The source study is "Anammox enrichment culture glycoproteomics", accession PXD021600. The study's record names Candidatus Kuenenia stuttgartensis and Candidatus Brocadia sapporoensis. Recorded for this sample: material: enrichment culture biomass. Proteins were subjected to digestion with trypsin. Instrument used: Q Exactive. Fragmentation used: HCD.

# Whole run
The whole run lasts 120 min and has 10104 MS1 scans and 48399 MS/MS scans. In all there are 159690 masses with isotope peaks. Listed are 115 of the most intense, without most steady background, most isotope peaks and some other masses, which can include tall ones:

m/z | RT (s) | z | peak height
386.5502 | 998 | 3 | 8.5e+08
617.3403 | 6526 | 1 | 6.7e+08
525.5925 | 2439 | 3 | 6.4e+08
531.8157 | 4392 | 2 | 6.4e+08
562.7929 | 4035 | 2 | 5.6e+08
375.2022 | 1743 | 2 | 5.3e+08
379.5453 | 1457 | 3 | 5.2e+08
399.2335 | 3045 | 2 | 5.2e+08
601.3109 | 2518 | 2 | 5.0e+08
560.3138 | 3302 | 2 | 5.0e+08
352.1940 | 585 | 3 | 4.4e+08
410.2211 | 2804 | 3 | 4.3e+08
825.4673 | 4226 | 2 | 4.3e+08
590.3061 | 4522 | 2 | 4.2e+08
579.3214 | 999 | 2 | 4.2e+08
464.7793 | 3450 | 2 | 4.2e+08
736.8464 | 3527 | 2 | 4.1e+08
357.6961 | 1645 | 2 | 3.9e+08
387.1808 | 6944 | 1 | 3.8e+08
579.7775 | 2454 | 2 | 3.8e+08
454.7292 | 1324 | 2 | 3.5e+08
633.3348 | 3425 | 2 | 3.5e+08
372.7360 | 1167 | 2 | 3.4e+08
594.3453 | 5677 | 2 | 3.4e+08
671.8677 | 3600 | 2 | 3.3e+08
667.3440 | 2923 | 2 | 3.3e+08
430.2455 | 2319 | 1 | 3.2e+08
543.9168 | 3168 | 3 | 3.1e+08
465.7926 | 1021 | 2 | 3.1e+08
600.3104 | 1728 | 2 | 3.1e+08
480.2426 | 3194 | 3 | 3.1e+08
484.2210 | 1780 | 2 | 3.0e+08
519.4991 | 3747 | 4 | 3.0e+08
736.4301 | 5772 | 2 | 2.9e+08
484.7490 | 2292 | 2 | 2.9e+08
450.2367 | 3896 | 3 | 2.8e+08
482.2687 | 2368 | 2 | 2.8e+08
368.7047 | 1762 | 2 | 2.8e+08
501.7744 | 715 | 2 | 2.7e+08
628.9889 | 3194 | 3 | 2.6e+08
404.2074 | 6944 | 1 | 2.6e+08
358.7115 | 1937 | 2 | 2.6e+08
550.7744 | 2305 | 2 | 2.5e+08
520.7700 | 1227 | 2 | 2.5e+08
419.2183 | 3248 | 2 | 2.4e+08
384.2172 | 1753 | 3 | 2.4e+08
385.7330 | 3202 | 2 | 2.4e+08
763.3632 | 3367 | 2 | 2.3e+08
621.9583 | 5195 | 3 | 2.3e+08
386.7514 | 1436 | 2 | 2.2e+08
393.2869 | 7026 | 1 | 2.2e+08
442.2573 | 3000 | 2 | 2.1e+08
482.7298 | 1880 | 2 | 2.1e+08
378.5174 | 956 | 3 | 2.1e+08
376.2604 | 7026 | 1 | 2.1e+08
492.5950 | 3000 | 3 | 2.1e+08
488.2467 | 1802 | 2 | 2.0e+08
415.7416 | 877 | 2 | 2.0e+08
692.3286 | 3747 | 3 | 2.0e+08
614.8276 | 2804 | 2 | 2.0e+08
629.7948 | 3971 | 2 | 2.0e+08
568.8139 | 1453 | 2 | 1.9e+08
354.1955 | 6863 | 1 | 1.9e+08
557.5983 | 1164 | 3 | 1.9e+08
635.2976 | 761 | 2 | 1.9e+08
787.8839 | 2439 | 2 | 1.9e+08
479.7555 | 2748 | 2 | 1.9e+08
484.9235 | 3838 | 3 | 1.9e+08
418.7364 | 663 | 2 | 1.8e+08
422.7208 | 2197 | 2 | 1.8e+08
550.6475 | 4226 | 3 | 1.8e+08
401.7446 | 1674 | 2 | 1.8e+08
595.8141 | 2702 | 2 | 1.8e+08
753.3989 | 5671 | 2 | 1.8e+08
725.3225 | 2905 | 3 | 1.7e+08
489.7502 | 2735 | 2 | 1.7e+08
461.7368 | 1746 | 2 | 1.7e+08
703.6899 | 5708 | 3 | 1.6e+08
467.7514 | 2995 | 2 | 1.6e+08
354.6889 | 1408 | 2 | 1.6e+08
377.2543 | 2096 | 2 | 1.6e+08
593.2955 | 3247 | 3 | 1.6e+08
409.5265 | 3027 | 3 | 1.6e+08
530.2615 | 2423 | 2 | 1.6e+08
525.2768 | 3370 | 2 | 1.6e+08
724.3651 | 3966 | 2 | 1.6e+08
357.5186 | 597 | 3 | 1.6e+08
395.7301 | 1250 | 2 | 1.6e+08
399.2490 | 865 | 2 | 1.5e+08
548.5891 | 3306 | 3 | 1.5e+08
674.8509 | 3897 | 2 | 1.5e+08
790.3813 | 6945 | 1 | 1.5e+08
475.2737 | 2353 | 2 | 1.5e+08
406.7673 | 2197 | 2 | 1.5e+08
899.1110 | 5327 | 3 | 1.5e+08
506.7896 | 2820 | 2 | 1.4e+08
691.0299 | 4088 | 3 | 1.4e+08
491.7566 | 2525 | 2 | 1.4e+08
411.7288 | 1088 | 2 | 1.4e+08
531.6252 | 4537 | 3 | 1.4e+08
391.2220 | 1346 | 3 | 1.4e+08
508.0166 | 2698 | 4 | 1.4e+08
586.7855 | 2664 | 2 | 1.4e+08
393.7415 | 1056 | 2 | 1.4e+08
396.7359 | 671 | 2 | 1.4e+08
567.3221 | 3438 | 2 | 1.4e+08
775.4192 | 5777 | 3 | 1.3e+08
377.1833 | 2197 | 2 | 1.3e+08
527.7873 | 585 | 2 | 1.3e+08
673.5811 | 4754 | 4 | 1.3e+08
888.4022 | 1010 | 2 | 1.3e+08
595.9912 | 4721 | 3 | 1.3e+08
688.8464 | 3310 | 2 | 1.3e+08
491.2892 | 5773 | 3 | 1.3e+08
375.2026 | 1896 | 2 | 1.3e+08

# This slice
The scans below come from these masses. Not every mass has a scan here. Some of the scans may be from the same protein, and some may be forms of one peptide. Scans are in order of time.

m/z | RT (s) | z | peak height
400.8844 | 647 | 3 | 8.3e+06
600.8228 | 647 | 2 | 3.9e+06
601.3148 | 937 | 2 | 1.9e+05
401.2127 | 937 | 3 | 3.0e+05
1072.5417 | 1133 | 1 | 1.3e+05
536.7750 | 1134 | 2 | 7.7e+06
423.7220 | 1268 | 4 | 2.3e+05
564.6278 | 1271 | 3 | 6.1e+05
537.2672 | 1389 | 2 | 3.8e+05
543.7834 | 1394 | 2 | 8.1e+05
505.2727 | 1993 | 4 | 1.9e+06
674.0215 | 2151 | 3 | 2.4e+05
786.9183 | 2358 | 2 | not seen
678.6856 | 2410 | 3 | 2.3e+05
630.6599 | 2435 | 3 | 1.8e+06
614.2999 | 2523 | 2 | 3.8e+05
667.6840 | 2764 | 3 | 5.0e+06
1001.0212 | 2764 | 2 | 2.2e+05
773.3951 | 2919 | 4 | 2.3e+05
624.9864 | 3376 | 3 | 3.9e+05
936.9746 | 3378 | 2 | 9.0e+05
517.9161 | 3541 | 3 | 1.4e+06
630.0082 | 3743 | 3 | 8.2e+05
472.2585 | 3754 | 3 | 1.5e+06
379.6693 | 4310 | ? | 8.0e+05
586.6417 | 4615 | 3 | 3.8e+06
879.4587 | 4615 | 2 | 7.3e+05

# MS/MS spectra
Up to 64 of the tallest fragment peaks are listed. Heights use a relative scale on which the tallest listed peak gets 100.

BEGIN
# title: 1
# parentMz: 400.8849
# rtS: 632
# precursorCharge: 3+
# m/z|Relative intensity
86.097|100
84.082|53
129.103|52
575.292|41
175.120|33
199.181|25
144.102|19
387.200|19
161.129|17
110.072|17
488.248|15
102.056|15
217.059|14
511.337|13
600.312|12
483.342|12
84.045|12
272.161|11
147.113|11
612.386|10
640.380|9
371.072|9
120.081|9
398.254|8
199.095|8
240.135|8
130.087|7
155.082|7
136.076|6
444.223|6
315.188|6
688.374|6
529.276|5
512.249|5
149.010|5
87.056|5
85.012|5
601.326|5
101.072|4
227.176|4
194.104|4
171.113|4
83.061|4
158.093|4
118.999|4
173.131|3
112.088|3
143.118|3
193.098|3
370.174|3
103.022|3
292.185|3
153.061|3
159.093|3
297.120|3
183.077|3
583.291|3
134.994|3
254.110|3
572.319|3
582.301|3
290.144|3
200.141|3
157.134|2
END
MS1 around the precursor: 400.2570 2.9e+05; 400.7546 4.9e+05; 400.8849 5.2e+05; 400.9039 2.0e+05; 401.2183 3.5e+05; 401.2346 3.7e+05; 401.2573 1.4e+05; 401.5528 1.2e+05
Sequence: KGATGNALTPDR (99%)
Peaks accounted for: 86.097 imm. L/I, 84.082 imm. K-NH3, 175.120 y1+, 387.200 y3+, 488.248 y4+, 600.312 b7+, 240.135 b3-NH3+, 529.276 b6+, 512.249 b6-NH3+, 87.056 imm. N, 194.104 y3++, 158.093 y1-NH3+, 112.088 imm. R-NH3, 370.174 y3-NH3+, 583.291 b7-NH3+, 572.319 a7+, 582.301 b7-H2O+, 290.144 y2+

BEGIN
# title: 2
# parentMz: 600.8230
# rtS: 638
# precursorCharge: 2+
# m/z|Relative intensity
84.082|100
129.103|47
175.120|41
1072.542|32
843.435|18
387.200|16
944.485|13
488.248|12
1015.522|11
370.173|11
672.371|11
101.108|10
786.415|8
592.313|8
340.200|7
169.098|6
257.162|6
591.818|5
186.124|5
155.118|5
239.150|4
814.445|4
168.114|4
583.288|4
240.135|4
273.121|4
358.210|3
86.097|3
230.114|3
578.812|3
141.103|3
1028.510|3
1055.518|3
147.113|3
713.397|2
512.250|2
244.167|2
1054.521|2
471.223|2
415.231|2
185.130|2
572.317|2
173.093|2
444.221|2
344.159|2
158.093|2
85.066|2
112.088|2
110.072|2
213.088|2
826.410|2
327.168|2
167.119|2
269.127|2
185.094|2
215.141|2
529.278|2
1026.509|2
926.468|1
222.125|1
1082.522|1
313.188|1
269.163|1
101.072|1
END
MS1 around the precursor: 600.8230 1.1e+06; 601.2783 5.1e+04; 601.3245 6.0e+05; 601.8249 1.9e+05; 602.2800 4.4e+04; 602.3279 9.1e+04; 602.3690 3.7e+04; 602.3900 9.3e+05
The same neutral mass as scan 1, in a different charge state and at about the same time. Recurring here: that scan's b6+, y1+, y3+ and y4+.
Sequence: KGATGNALTPDR (99%)
Peaks accounted for: 84.082 imm. K-NH3, 175.120 y1+, 1072.542 y11+, 843.435 y8+, 387.200 y3+, 944.485 y9+, 488.248 y4+, 1015.522 y10+, 370.173 y3-NH3+, 672.371 y6+, 101.108 a1+, 786.415 y7+, 592.313 parent-NH3++, 340.200 b4-H2O+, 169.098 b2-NH3+, 257.162 b3+, 591.818 parent-H2O++, 186.124 b2+, 239.150 b3-H2O+, 814.445 b9+, 168.114 b2-H2O+, 583.288 b7-NH3+, 240.135 b3-NH3+, 273.121 y2-NH3+, 358.210 b4+, 86.097 imm. L/I, 230.114 internal GAT, 1055.518 y11-NH3+, 713.397 b8+, 512.250 b6-NH3+, 471.223 y4-NH3+, 415.231 b5+, 185.130 internal AL, 173.093 internal AT, 344.159 internal ATGN, 158.093 y1-NH3+, 112.088 imm. R-NH3, 213.088 internal PD, 826.410 y8-NH3+, 185.094 internal PD-CO, 215.141 internal LT, 529.278 b6+, 926.468 y9-H2O+

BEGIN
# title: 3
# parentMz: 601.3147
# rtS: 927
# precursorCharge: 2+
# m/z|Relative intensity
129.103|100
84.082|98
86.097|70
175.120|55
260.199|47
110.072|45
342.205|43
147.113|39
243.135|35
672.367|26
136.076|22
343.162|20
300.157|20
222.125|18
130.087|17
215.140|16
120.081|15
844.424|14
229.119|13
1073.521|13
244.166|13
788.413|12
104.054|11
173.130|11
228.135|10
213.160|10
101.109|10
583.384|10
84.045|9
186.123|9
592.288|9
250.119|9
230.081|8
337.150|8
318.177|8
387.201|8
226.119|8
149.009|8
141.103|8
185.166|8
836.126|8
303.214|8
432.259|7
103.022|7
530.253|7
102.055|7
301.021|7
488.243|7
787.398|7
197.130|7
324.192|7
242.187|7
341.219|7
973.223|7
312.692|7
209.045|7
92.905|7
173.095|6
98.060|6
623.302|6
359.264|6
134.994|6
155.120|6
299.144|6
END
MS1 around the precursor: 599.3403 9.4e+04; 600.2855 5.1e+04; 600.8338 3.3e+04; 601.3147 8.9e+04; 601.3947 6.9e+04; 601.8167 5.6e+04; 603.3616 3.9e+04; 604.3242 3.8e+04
Against scan 1, the neutral mass is about 0.98 Da heavier. The peaks in common include that scan's y1+, y3+ and y4+. Moved by the same mass: that scan's b6+ to 530.253.
Sequence: KGATGN(+0.98)ALTPDR (99%)
Peaks accounted for: 84.082 imm. K-NH3, 86.097 imm. L/I, 175.120 y1+, 672.367 y6+, 300.157 internal N(+0.98)AL, 844.424 y8+, 1073.521 y11+, 101.109 a1+, 186.123 b2+, 387.201 y3+, 530.253 b6+, 488.243 y4+, 787.398 y7+

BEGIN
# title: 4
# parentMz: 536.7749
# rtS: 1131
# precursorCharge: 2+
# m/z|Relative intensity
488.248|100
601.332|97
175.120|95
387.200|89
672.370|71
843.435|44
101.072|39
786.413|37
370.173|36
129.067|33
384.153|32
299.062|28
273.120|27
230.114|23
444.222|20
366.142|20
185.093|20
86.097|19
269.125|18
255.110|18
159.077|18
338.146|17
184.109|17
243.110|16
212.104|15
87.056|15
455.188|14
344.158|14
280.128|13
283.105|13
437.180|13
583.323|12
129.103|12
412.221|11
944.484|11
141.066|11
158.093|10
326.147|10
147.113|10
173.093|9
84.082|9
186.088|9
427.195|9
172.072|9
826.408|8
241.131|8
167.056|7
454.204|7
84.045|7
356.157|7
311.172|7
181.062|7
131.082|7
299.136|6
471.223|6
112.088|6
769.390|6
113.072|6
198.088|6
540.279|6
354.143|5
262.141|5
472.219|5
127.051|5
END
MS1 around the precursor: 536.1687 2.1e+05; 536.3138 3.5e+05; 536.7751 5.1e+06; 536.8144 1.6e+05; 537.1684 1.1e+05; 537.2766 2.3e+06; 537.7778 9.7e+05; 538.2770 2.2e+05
Against scan 2, the neutral mass is about 128.10 Da lighter. Recurring here: scan 2's y1+, y3+, y4+, y6+, y7+, y8+ and y9+. Moved by the same mass: scan 2's b3+ to 129.067 (b2+ here), b4+ to 230.114 (b3+ here).
Sequence: GATGNALTPDR (99%)
Peaks accounted for: 488.248 y4+, 601.332 y5+, 175.120 y1+, 387.200 y3+, 672.370 y6+, 843.435 y8+, 101.072 a2+, 786.413 y7+, 370.173 y3-NH3+, 129.067 b2+, 384.153 b5-NH3+, 273.120 y2-NH3+, 230.114 b3+, 444.222 a6+, 86.097 imm. L/I, 269.125 b4-H2O+, 159.077 internal TG, 243.110 internal GNA, 212.104 b3-H2O+, 87.056 imm. N, 455.188 b6-NH3+, 344.158 internal ATGN, 583.323 y5-H2O+, 944.484 y9+, 141.066 internal TG-H2O, 158.093 y1-NH3+, 173.093 internal AT, 186.088 internal NA, 172.072 internal GN, 826.408 y8-NH3+, 454.204 b6-H2O+, 131.082 internal TG-CO, 471.223 y4-NH3+, 112.088 imm. R-NH3, 769.390 y7-NH3+, 472.219 b6+

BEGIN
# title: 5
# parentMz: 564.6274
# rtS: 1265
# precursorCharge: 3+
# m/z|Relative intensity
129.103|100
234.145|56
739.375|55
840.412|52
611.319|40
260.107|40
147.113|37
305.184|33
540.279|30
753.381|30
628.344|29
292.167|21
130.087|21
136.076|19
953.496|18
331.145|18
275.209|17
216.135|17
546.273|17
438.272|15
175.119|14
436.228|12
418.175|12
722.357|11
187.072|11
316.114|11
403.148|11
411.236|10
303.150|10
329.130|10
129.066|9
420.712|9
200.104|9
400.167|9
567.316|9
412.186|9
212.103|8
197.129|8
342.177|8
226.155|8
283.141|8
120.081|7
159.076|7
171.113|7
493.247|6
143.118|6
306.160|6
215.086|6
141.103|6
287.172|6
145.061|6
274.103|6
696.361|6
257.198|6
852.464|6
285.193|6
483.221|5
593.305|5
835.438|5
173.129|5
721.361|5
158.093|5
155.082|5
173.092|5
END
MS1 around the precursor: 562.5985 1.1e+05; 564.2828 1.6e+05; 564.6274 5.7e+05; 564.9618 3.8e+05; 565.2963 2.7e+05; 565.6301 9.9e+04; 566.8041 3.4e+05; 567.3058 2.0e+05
Sequence: KPNAEAQLSGEEYKK (99%)
Peaks accounted for: 129.103 y1-H2O+, 739.375 b7+, 840.412 y7+, 611.319 b6+, 147.113 y1+, 540.279 b5+, 753.381 y6+, 292.167 internal YK, 130.087 y1-NH3+, 136.076 imm. Y, 953.496 y8+, 275.209 y2+, 438.272 y3+, 187.072 internal GE, 316.114 internal GEE, 403.148 internal SGEE, 411.236 b4+, 420.712 y7++, 200.104 internal AQ, 567.316 y4+, 412.186 internal PNAE, 212.103 internal PN, 226.155 b2+, 283.141 internal PNA, 159.076 internal GE-CO, 306.160 b6++, 145.061 internal SG, 274.103 internal SGE, 696.361 y5+, 257.198 y2-H2O+, 852.464 b8+, 483.221 internal PNAEA, 593.305 b6-H2O+, 835.438 b8-NH3+, 721.361 b7-H2O+

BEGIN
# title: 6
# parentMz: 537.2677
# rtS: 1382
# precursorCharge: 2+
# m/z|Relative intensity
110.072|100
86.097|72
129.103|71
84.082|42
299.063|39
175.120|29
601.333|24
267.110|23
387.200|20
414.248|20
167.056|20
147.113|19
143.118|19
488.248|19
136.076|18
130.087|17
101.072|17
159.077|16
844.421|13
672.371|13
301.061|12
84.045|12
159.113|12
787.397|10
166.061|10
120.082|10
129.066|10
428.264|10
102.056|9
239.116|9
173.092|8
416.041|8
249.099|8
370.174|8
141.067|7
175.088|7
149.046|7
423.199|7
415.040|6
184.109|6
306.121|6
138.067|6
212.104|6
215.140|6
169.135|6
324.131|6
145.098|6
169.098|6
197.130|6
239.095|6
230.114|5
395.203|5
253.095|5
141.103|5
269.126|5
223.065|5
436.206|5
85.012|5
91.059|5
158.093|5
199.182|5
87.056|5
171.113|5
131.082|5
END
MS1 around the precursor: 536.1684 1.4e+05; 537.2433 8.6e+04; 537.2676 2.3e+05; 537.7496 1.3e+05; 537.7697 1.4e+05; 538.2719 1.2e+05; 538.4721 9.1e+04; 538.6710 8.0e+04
Against scan 4, this peptide measures about 0.99 Da heavier. Shared peaks include scan 4's b2+, b3+, y1+, y3+, y4+, y5+ and y6+. Shifted by that mass: scan 4's y7+ to 787.397, y8+ to 844.421.
Sequence: GATGN(+0.98)ALTPDR (99%)
Peaks accounted for: 86.097 imm. L/I, 175.120 y1+, 601.333 y5+, 387.200 y3+, 488.248 y4+, 101.072 a2+, 844.421 y8+, 672.371 y6+, 787.397 y7+, 129.066 b2+, 370.174 y3-NH3+, 212.104 b3-H2O+, 230.114 b3+, 269.126 b4-H2O+, 158.093 y1-NH3+

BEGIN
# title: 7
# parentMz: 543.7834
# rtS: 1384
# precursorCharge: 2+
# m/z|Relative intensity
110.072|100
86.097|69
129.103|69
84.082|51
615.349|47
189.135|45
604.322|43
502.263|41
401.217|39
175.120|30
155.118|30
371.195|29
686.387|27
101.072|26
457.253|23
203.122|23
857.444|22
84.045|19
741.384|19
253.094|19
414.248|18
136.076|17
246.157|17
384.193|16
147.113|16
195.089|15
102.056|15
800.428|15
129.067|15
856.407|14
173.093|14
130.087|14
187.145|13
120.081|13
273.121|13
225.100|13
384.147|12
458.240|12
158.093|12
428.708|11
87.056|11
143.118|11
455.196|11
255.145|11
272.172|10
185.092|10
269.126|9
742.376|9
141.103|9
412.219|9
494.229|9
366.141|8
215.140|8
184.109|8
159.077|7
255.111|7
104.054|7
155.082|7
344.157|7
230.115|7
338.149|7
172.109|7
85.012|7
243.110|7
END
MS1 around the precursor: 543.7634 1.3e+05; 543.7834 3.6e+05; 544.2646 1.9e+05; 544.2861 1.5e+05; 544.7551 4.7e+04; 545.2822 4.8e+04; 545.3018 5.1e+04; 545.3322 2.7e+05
Sequence: GATGNALTPDR(+14.02) (45%) / GATGNALTPD(+14.02)R (45%)
Peaks accounted for (first sequence): 86.097 imm. L/I, 615.349 y5+, 189.135 y1+, 502.263 y4+, 401.217 y3+, 686.387 y6+, 101.072 a2+, 857.444 y8+, 384.193 y3-NH3+, 800.428 y7+, 129.067 b2+, 273.121 internal TGN, 87.056 imm. N, 269.126 b4-H2O+, 255.111 internal TGN-H2O, 344.157 internal ATGN, 230.115 b3+, 172.109 y1-NH3+, 243.110 internal GNA

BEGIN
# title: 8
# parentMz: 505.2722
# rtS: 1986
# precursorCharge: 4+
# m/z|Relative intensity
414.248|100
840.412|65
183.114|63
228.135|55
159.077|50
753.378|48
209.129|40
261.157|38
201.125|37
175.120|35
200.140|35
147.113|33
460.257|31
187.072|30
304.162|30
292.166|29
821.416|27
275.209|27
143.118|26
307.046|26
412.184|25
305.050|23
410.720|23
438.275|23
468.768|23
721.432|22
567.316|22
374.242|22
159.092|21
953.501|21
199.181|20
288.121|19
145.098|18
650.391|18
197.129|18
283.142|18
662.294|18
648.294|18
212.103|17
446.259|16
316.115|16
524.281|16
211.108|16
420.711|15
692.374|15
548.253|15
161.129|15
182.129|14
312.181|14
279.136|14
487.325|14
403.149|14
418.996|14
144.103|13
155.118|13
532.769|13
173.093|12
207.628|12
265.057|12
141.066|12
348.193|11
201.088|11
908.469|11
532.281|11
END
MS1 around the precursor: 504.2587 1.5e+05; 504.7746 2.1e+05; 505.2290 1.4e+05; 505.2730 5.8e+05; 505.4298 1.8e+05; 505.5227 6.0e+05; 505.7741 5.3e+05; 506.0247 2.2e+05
Sequence: QVAKPNAEVQLSGEEYKK (90%)
Peaks accounted for: 840.412 y7+, 228.135 b2+, 753.378 y6+, 200.140 a2+, 147.113 y1+, 460.257 b9-H2O++, 821.416 b8-NH3+, 275.209 y2+, 412.184 internal PNAE, 410.720 b8-H2O++, 438.275 y3+, 567.316 y4+, 953.501 y8+, 283.142 internal PNA, 316.115 internal GEE, 524.281 b10-H2O++, 211.108 b2-NH3+, 420.711 y7++, 692.374 b7-NH3+, 403.149 internal SGEE, 532.769 y9-NH3++, 532.281 y9-H2O++

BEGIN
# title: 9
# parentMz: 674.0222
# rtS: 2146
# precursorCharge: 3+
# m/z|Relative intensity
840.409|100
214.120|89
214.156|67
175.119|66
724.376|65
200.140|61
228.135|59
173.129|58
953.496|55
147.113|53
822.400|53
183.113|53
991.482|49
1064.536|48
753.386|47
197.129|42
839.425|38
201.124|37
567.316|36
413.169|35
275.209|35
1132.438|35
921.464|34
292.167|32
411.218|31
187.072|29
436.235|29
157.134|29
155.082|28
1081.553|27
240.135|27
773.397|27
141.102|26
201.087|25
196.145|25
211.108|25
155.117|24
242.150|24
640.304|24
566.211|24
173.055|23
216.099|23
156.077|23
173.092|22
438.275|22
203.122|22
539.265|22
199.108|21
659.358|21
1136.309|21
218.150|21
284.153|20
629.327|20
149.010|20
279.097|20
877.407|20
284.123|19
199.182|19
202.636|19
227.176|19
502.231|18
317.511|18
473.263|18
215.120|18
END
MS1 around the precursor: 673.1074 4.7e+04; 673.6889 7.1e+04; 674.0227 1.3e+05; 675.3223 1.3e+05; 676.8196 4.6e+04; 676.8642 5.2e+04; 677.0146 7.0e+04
Sequence: QVAKPN(+0.98)AEVQLSGEEYKK selected as M+1 (85%)
Peaks accounted for: 840.409 y7+, 200.140 a2+, 228.135 b2+, 953.496 y8+, 147.113 y1+, 822.400 b8-NH3+, 1064.536 y9-NH3+, 753.386 y6+, 839.425 b8+, 567.316 y4+, 413.169 internal PN(+0.98)AE, 275.209 y2+, 921.464 b9-NH3+, 411.218 b8-H2O++, 1081.553 y9+, 211.108 b2-NH3+, 438.275 y3+, 284.123 internal PN(+0.98)A

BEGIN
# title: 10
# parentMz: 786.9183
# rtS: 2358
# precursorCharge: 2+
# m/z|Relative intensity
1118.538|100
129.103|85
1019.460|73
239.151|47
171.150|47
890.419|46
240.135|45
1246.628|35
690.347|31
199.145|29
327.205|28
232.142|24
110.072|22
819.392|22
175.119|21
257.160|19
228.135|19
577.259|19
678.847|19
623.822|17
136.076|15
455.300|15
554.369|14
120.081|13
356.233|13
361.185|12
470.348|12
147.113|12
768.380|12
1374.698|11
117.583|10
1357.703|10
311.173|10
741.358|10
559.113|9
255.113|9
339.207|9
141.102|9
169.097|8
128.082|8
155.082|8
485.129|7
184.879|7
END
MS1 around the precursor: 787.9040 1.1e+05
Sequence: VVQKVEAELSEEGR (99%)
Peaks accounted for: 1118.538 y10+, 1019.460 y9+, 171.150 a2+, 890.419 y8+, 1246.628 y11+, 690.347 y6+, 199.145 b2+, 327.205 b3+, 232.142 y2+, 819.392 y7+, 175.119 y1+, 257.160 internal QK, 228.135 internal VQ, 577.259 y5+, 678.847 y12-H2O++, 623.822 y11++, 455.300 b4+, 554.369 b5+, 356.233 internal VQK, 361.185 y3+, 1374.698 y12+

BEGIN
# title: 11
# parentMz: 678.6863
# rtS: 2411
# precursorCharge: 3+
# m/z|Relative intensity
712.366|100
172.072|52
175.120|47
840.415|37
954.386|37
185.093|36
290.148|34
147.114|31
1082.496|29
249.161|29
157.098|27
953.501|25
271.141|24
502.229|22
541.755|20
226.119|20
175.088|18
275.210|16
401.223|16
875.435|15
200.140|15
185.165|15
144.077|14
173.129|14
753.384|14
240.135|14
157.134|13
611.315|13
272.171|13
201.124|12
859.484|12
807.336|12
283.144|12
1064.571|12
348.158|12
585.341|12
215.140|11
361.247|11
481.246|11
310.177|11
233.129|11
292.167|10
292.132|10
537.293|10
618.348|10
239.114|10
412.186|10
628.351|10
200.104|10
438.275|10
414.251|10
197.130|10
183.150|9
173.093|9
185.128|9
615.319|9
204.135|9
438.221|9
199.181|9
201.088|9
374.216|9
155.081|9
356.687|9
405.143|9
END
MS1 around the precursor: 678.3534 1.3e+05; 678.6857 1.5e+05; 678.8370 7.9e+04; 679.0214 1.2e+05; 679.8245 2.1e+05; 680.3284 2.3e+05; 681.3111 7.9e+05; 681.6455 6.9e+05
Sequence: QVAKP(+15.99)NAEVQLSGEEYKK (30%)
Peaks accounted for: 840.415 y7+, 147.114 y1+, 275.210 y2+, 200.140 a2+, 753.384 y6+, 438.275 y3+

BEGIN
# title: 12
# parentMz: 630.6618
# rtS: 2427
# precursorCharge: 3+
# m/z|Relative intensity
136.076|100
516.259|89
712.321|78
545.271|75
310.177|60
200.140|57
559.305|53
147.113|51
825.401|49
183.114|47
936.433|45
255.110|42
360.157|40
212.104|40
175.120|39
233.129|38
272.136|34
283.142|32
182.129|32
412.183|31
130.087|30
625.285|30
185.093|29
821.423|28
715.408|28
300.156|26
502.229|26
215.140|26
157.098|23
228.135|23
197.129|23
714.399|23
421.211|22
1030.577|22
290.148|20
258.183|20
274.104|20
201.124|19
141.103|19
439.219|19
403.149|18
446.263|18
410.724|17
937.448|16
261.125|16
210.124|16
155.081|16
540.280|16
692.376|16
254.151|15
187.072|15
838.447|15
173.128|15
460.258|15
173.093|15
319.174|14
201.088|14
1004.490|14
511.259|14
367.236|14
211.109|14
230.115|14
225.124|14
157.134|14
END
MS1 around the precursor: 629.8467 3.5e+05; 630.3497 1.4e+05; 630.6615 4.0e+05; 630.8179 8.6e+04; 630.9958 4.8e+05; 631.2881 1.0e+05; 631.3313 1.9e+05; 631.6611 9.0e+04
Against scan 8, this peptide measures about 128.10 Da lighter. Recurring here: scan 8's b2+ and y1+. Shifted by that mass: scan 8's y3+ to 310.177 (y2+ here), y4+ to 439.219 (y3+ here), y6+ to 625.285 (y5+ here), y7+ to 712.321 (y6+ here), y8+ to 825.401 (y7+ here).
Sequence: QVAKPNAEVQLSGEEYK (99%)
Peaks accounted for: 136.076 imm. Y, 712.321 y6+, 310.177 y2+, 200.140 a2+, 147.113 y1+, 825.401 y7+, 936.433 y8-NH3+, 283.142 internal PNA, 412.183 internal PNAE, 130.087 y1-NH3+, 625.285 y5+, 821.423 b8-NH3+, 300.156 internal AEV, 228.135 b2+, 421.211 y3-H2O+, 274.104 internal SGE, 439.219 y3+, 403.149 internal SGEE, 410.724 b8-H2O++, 210.124 b2-H2O+, 692.376 b7-NH3+, 254.151 b5-NH3++, 838.447 b8+, 460.258 b9-H2O++, 211.109 b2-NH3+

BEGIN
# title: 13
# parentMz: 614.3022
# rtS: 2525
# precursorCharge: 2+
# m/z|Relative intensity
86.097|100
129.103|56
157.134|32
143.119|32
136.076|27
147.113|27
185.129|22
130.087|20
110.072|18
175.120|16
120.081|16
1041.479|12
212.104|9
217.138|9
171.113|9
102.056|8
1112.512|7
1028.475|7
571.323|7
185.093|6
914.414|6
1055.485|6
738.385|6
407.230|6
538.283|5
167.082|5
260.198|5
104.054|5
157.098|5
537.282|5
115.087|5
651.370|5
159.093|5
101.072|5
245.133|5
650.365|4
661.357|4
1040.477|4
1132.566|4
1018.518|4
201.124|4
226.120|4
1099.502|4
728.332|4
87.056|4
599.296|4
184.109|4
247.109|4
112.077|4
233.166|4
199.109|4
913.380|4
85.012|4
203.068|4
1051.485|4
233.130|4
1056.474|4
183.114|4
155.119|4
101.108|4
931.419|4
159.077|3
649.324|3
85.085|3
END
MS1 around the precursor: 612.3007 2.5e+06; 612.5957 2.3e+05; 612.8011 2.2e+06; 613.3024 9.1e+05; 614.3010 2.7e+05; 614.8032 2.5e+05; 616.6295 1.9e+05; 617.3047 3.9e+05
Sequence: KANWEYFNR (99%)
Peaks accounted for: 136.076 imm. Y, 175.120 y1+, 120.081 imm. F, 102.056 imm. E, 1028.475 y7+, 914.414 y6+, 159.093 imm. W, 1099.502 y8+, 728.332 y5+, 87.056 imm. N, 599.296 y4+, 183.114 b2-NH3+, 101.108 a1+

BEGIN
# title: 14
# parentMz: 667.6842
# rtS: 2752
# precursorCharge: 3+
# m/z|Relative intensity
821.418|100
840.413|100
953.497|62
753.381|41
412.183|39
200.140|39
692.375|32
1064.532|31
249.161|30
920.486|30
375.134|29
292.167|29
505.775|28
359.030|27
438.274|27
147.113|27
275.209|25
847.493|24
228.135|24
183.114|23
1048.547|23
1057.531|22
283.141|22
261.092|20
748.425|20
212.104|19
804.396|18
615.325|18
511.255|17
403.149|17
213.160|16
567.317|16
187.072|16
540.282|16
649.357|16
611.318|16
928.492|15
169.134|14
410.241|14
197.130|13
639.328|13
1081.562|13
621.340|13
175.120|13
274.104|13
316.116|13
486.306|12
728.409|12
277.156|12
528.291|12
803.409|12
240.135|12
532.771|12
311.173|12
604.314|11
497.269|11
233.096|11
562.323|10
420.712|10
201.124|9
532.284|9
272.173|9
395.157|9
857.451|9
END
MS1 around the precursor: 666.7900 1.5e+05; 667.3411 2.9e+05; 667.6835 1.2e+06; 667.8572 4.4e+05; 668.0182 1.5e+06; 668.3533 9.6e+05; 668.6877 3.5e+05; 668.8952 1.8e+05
Compared with scan 8, the neutral mass is about 17.03 Da lighter. Shared peaks include that scan's y1+, y2+, y3+, y4+, y6+, y7+, y7++ and y8+.
Sequence: (-17.03)-QVAKPNAEVQLSGEEYKK (99%)
Peaks accounted for: 821.418 b8+, 840.413 y7+, 953.497 y8+, 753.381 y6+, 412.183 internal PNAE, 200.140 internal AK, 692.375 b7+, 1064.532 y9-NH3+, 920.486 b9+, 292.167 internal YK, 438.274 y3+, 147.113 y1+, 275.209 y2+, 228.135 internal VQ, 183.114 a2+, 1048.547 b10+, 283.141 internal PNA, 212.104 internal PN, 804.396 b8-NH3+, 511.255 internal PNAEV, 403.149 internal SGEE, 567.317 y4+, 187.072 internal GE, 410.241 b4+, 1081.562 y9+, 621.340 b6+, 274.104 internal SGE, 316.116 internal GEE, 803.409 b8-H2O+, 532.771 y9-NH3++, 311.173 b6++, 604.314 b6-NH3+, 420.712 y7++, 201.124 internal LS

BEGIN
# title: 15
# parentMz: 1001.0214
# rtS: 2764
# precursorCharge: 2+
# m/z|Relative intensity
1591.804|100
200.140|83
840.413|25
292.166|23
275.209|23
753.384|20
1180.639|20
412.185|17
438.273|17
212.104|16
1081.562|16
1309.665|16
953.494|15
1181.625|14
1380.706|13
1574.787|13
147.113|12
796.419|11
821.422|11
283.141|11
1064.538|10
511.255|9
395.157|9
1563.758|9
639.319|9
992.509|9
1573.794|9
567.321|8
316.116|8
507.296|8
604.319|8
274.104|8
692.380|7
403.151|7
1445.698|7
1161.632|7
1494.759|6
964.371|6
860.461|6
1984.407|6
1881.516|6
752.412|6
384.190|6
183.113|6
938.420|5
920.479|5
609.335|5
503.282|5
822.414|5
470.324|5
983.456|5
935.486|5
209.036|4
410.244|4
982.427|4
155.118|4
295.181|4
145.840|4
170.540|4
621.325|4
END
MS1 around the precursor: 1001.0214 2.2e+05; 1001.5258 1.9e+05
Same neutral mass as scan 14, in a different charge state and at about the same time. Recurring here: that scan's y1+, y2+, y3+, y4+, y6+, y7+, y8+ and y9+.
Sequence: (-17.03)-QVAKPNAEVQLSGEEYKK (99%)
Peaks accounted for: 1591.804 y14+, 200.140 internal AK, 840.413 y7+, 292.166 internal YK, 275.209 y2+, 753.384 y6+, 1180.639 y10+, 412.185 internal PNAE, 438.273 y3+, 212.104 internal PN, 1081.562 y9+, 1309.665 y11+, 953.494 y8+, 1380.706 y12+, 1574.787 y14-NH3+, 147.113 y1+, 796.419 y14++, 821.422 b8+, 283.141 internal PNA, 1064.538 y9-NH3+, 511.255 internal PNAEV, 1563.758 b15+, 992.509 parent-NH3++, 1573.794 y14-H2O+, 567.321 y4+, 316.116 internal GEE, 507.296 b5+, 604.319 b6-NH3+, 274.104 internal SGE, 692.380 b7+, 403.151 internal SGEE, 1161.632 b11+, 1494.759 y13+, 860.461 y15++, 183.113 a2+, 920.479 b9+, 822.414 y7-H2O+, 935.486 y8-H2O+, 410.244 b4+, 621.325 b6+

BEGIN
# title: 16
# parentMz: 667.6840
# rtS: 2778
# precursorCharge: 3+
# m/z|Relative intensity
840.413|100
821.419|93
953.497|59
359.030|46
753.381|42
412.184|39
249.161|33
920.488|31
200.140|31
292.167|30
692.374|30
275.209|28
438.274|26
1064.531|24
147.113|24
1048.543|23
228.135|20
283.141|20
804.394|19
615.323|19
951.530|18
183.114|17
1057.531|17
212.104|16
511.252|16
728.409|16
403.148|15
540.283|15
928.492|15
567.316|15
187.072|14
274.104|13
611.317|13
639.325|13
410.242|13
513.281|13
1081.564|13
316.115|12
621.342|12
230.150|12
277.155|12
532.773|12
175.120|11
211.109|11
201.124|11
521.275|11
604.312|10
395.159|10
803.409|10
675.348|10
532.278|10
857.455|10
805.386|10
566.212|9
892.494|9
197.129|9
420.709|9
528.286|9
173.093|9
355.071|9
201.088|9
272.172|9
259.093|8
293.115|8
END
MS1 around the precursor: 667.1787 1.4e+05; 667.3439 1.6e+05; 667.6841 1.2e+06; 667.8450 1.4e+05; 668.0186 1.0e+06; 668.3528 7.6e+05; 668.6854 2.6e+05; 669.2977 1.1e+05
Same precursor as scan 14 and at about the same time. Shared peaks include scan 14's y2+, y3+, y4+, y6+, y7+, y7++, y8+ and y9+.
Sequence: (-17.03)-QVAKPNAEVQLSGEEYKK (99%)
Peaks accounted for: 840.413 y7+, 821.419 b8+, 953.497 y8+, 753.381 y6+, 412.184 internal PNAE, 920.488 b9+, 200.140 internal AK, 292.167 internal YK, 692.374 b7+, 275.209 y2+, 438.274 y3+, 1064.531 y9-NH3+, 147.113 y1+, 1048.543 b10+, 228.135 internal VQ, 283.141 internal PNA, 804.394 b8-NH3+, 183.114 a2+, 212.104 internal PN, 511.252 internal PNAEV, 403.148 internal SGEE, 567.316 y4+, 187.072 internal GE, 274.104 internal SGE, 410.242 b4+, 1081.564 y9+, 316.115 internal GEE, 621.342 b6+, 532.773 y9-NH3++, 211.109 b2+, 201.124 internal LS, 604.312 b6-NH3+, 803.409 b8-H2O+, 675.348 b7-NH3+, 532.278 y9-H2O++, 892.494 a9+, 420.709 y7++, 173.093 internal AE-CO, 201.088 internal AE, 259.093 internal EE, 293.115 internal EY

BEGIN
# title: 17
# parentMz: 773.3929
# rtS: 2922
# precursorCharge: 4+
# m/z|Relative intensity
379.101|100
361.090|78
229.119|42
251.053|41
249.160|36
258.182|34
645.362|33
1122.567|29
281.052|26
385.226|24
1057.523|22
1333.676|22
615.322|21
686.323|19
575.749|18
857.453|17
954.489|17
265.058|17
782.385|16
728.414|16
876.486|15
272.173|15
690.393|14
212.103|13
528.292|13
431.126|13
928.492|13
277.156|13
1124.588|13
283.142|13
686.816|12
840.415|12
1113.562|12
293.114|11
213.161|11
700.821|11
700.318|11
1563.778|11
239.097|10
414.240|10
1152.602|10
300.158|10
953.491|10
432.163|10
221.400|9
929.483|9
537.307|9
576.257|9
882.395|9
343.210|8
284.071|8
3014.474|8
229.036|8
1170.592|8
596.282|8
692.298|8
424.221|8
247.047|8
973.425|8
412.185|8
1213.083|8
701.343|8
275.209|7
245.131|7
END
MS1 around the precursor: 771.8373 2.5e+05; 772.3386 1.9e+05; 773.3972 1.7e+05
Sequence: VEAELSEEGRQVAKPNAEAQLSGEEYKK selected as M+1 (85%)
Peaks accounted for: 229.119 b2+, 258.182 y2-NH3+, 954.489 y26+++, 782.385 y14++, 840.415 y7+, 1563.778 y14+, 1152.602 y10+, 300.158 b3+, 953.491 y8+, 275.209 y2+

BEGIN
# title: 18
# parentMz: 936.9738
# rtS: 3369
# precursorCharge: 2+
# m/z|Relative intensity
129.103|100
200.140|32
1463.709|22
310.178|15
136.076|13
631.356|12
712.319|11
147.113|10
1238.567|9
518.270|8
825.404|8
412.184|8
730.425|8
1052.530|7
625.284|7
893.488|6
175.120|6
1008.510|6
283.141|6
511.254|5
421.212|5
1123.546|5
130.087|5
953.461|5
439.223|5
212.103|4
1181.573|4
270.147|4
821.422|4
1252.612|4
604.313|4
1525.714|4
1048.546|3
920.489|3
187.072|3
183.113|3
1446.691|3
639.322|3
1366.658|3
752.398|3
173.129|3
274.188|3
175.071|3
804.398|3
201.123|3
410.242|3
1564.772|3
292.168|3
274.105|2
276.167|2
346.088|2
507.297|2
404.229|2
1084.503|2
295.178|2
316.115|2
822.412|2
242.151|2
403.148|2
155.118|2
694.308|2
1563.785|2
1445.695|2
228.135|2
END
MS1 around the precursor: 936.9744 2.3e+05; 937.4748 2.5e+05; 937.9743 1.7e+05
Relative to scan 12, the neutral mass is about 17.03 Da lighter. The peaks in common include scan 12's y1+, y2+, y3+, y5+, y6+ and y7+. Shifted by that mass: that scan's b8+ to 821.422.
Sequence: (-17.03)-QVAKPNAEVQLSGEEYK (99%)
Peaks accounted for: 129.103 y1-H2O+, 1463.709 y13+, 310.178 y2+, 136.076 imm. Y, 712.319 y6+, 147.113 y1+, 825.404 y7+, 412.184 internal PNAE, 1052.530 y9+, 625.284 y5+, 283.141 internal PNA, 511.254 internal PNAEV, 421.212 y3-H2O+, 130.087 y1-NH3+, 953.461 y8+, 439.223 y3+, 1181.573 y10+, 821.422 b8+, 1252.612 y11+, 604.313 b6-NH3+, 1048.546 b10+, 920.489 b9+, 183.113 a2+, 1446.691 y13-NH3+, 1366.658 y12+, 804.398 b8-NH3+, 410.242 b4+, 292.168 y2-H2O+, 274.105 internal SGE, 507.297 b5+, 316.115 internal GEE, 403.148 internal SGEE, 694.308 y6-H2O+, 1563.785 b15+, 1445.695 y13-H2O+

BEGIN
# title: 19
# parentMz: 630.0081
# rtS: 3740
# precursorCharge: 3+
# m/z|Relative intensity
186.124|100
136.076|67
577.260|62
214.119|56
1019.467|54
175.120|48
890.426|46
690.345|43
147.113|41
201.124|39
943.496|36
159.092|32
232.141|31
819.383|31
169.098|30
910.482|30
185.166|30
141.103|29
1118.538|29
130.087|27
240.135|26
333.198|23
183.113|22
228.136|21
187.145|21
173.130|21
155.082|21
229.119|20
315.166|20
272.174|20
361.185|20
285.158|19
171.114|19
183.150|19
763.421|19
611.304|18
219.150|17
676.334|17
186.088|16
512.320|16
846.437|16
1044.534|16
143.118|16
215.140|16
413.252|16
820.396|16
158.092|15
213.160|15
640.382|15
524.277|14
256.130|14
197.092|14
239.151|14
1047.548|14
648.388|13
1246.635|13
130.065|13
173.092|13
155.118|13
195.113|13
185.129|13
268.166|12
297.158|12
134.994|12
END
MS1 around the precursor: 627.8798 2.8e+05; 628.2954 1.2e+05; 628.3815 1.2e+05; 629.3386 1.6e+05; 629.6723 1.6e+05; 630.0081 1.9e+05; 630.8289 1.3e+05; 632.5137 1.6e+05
Sequence: KANVVQKVEAELSEEGR selected as M+2 (99%)
Peaks accounted for: 577.260 y5+, 1019.467 y9+, 175.120 y1+, 890.426 y8+, 690.345 y6+, 232.141 y2+, 819.383 y7+, 1118.538 y10+, 183.113 b2-NH3+, 361.185 y3+, 285.158 internal ANV, 763.421 b14++, 512.320 b5+, 413.252 b4+, 158.092 y1-NH3+, 640.382 b6+, 1246.635 y11+, 297.158 b3-NH3+

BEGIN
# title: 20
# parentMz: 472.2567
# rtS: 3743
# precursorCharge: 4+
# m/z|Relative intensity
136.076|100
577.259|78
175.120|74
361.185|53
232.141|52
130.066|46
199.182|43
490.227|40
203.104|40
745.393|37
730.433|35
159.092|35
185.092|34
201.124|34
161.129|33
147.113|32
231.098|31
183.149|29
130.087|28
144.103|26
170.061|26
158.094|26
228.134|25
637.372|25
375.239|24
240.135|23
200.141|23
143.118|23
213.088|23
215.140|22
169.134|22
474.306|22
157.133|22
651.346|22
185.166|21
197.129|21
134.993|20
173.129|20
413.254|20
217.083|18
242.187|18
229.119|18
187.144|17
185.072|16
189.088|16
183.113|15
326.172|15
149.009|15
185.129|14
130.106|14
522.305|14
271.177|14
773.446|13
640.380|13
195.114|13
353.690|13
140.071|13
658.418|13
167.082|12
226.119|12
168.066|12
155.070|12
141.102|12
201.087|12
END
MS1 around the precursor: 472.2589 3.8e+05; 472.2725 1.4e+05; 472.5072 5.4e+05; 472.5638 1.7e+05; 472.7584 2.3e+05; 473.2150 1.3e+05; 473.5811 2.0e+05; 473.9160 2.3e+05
Relative to scan 10, the neutral mass is about 313.18 Da heavier. Recurring here: scan 10's y1+, y2+, y3+ and y5+. Shifted by that mass: scan 10's b3+ to 640.380 (b6+ here).
Sequence: KANVVQKVEAELSEEGR (99%)
Peaks accounted for: 577.259 y5+, 175.120 y1+, 361.185 y3+, 232.141 y2+, 490.227 y4+, 158.094 y1-NH3+, 200.141 b2+, 413.254 b4+, 183.113 b2-NH3+, 640.380 b6+

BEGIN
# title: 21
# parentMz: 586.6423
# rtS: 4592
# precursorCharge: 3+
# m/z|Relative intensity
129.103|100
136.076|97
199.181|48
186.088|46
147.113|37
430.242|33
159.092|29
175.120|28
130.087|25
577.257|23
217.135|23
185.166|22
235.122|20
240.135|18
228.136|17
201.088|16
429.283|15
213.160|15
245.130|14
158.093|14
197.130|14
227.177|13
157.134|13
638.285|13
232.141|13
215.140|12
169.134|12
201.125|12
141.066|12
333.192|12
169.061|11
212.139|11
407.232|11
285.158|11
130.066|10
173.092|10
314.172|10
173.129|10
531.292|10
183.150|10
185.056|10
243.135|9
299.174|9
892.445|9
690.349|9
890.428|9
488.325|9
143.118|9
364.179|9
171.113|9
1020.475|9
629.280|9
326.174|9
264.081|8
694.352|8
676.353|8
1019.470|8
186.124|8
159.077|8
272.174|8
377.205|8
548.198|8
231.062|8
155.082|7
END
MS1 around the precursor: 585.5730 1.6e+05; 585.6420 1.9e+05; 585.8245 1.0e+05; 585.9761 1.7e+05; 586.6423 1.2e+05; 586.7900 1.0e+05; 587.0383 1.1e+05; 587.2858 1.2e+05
Compared with scan 20, this peptide measures about 128.09 Da lighter. Recurring here: scan 20's y1+, y2+ and y5+. Moved by the same mass: scan 20's b4+ to 285.158 (b3+ here).
Sequence: ANVVQKVEAELSEEGR (99%)
Peaks accounted for: 186.088 b2+, 175.120 y1+, 577.257 y5+, 158.093 a2+, 232.141 y2+, 169.061 b2-NH3+, 285.158 b3+, 690.349 y6+, 890.428 y8+, 1020.475 y9+ iso1, 1019.470 y9+

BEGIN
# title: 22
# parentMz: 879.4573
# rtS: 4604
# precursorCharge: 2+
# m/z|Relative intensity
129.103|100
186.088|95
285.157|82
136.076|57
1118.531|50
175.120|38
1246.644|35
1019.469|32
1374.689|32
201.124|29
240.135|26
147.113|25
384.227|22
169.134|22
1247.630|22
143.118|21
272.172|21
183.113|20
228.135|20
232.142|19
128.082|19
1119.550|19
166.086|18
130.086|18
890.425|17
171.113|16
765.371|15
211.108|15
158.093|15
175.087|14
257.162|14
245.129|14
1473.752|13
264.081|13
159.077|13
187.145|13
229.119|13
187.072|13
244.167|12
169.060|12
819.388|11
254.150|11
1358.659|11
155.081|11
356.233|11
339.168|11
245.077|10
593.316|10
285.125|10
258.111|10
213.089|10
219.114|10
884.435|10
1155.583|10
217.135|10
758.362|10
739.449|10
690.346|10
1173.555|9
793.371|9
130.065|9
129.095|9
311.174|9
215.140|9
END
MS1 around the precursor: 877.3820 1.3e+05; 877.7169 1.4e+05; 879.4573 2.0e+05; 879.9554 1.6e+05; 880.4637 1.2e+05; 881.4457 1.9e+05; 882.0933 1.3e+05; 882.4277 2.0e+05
The same neutral mass as scan 21, in a different charge state and at about the same time. The peaks in common include that scan's b2+, b3+, y1+, y2+, y6+, y8+ and y9+.
Sequence: ANVVQKVEAELSEEGR (99%)
Peaks accounted for: 186.088 b2+, 285.157 b3+, 1118.531 y10+, 175.120 y1+, 1246.644 y11+, 1019.469 y9+, 1374.689 y12+, 384.227 b4+, 232.142 y2+, 890.425 y8+, 158.093 a2+, 257.162 a3+, 1473.752 y13+, 169.060 b2-NH3+, 819.388 y7+, 356.233 a4+, 739.449 b7+, 690.346 y6+

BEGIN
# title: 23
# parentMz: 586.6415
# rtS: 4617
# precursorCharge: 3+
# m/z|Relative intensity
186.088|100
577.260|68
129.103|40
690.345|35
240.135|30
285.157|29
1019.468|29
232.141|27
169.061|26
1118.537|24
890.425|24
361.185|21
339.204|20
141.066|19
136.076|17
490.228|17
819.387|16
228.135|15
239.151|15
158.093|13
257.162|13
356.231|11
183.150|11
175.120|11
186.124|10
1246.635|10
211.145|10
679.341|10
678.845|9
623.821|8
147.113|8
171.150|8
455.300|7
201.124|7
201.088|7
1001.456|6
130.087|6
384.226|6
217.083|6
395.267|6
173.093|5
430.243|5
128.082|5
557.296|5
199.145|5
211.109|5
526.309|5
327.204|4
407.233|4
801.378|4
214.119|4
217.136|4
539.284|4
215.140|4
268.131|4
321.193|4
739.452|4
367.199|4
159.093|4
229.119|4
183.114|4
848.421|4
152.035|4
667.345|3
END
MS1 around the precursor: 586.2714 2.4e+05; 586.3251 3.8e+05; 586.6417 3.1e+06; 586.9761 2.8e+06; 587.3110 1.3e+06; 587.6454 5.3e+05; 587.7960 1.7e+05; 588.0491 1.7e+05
The same precursor as scan 21 and at about the same time. The peaks in common include that scan's b2+, b3+, y1+, y2+, y5+, y6+, y8+ and y9+.
Sequence: ANVVQKVEAELSEEGR (99%)
Peaks accounted for: 186.088 b2+, 577.260 y5+, 690.345 y6+, 285.157 b3+, 1019.468 y9+, 232.141 y2+, 169.061 b2-NH3+, 1118.537 y10+, 890.425 y8+, 361.185 y3+, 490.228 y4+, 819.387 y7+, 228.135 internal VQ, 158.093 a2+, 257.162 a3+, 356.231 a4+, 175.120 y1+, 186.124 internal NV-CO, 1246.635 y11+, 679.341 y12-NH3++, 678.845 y12-H2O++, 623.821 y11++, 171.150 internal VV-CO, 455.300 internal VVQK, 201.124 internal LS, 201.088 internal EA, 1001.456 y9-H2O+, 384.226 b4+, 217.083 internal SE, 173.093 internal EA-CO, 199.145 internal VV, 211.109 internal VE-H2O, 327.204 internal VVQ, 801.378 y7-H2O+, 214.119 internal NV, 268.131 b3-NH3+, 739.452 b7+, 367.199 b4-NH3+, 229.119 internal VE, 183.114 internal LS-H2O

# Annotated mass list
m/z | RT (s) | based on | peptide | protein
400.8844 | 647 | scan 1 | KGATGNALTPDR | nirS
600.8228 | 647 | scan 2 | KGATGNALTPDR | nirS
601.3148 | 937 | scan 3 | KGATGN(+0.98)ALTPDR | nirS
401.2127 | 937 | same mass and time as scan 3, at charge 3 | KGATGN(+0.98)ALTPDR | nirS
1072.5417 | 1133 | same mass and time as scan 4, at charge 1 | GATGNALTPDR | nirS
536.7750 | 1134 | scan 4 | GATGNALTPDR | nirS
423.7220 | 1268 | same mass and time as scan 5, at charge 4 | KPNAEAQLSGEEYKK | nirS
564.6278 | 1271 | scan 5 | KPNAEAQLSGEEYKK | nirS
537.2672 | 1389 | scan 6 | GATGN(+0.98)ALTPDR | nirS
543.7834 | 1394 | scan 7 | GATGNALTPDR(+14.02) (site uncertain) | nirS
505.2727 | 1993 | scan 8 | QVAKPNAEVQLSGEEYKK | nirS
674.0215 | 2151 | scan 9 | QVAKPN(+0.98)AEVQLSGEEYKK selected as M+1 | nirS
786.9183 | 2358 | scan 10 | VVQKVEAELSEEGR | nirS
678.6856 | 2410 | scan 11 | QVAKP(+15.99)NAEVQLSGEEYKK (only a guess) | nirS, if the peptide is right
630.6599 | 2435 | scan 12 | QVAKPNAEVQLSGEEYK | nirS
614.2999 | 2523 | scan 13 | KANWEYFNR | nirS
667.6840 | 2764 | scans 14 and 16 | (-17.03)-QVAKPNAEVQLSGEEYKK | nirS
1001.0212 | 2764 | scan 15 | (-17.03)-QVAKPNAEVQLSGEEYKK | nirS
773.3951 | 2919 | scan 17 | VEAELSEEGRQVAKPNAEAQLSGEEYKK selected as M+1 | nirS
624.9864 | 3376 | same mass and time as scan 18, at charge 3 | (-17.03)-QVAKPNAEVQLSGEEYK | nirS
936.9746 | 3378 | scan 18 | (-17.03)-QVAKPNAEVQLSGEEYK | nirS
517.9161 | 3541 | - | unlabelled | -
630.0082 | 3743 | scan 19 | KANVVQKVEAELSEEGR selected as M+2 | nirS
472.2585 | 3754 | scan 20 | KANVVQKVEAELSEEGR | nirS
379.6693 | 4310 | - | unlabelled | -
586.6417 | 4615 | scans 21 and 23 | ANVVQKVEAELSEEGR | nirS
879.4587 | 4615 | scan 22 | ANVVQKVEAELSEEGR | nirS

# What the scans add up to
- Scans 1, 2, 3, 4, 5, 6, 7, 8, 9, 10, 12, 13, 14, 15, 16, 17, 18, 19, 20, 21, 22 and 23: 10 peptides of Strongly similar to cd1 nitrite reductase NirS (nirS, Q1Q4F5, Kuenenia stuttgartiensis). These scans cover residues 38-86, 103-128 and 138-149 of its 621 residues. Scan 11 may belong here too.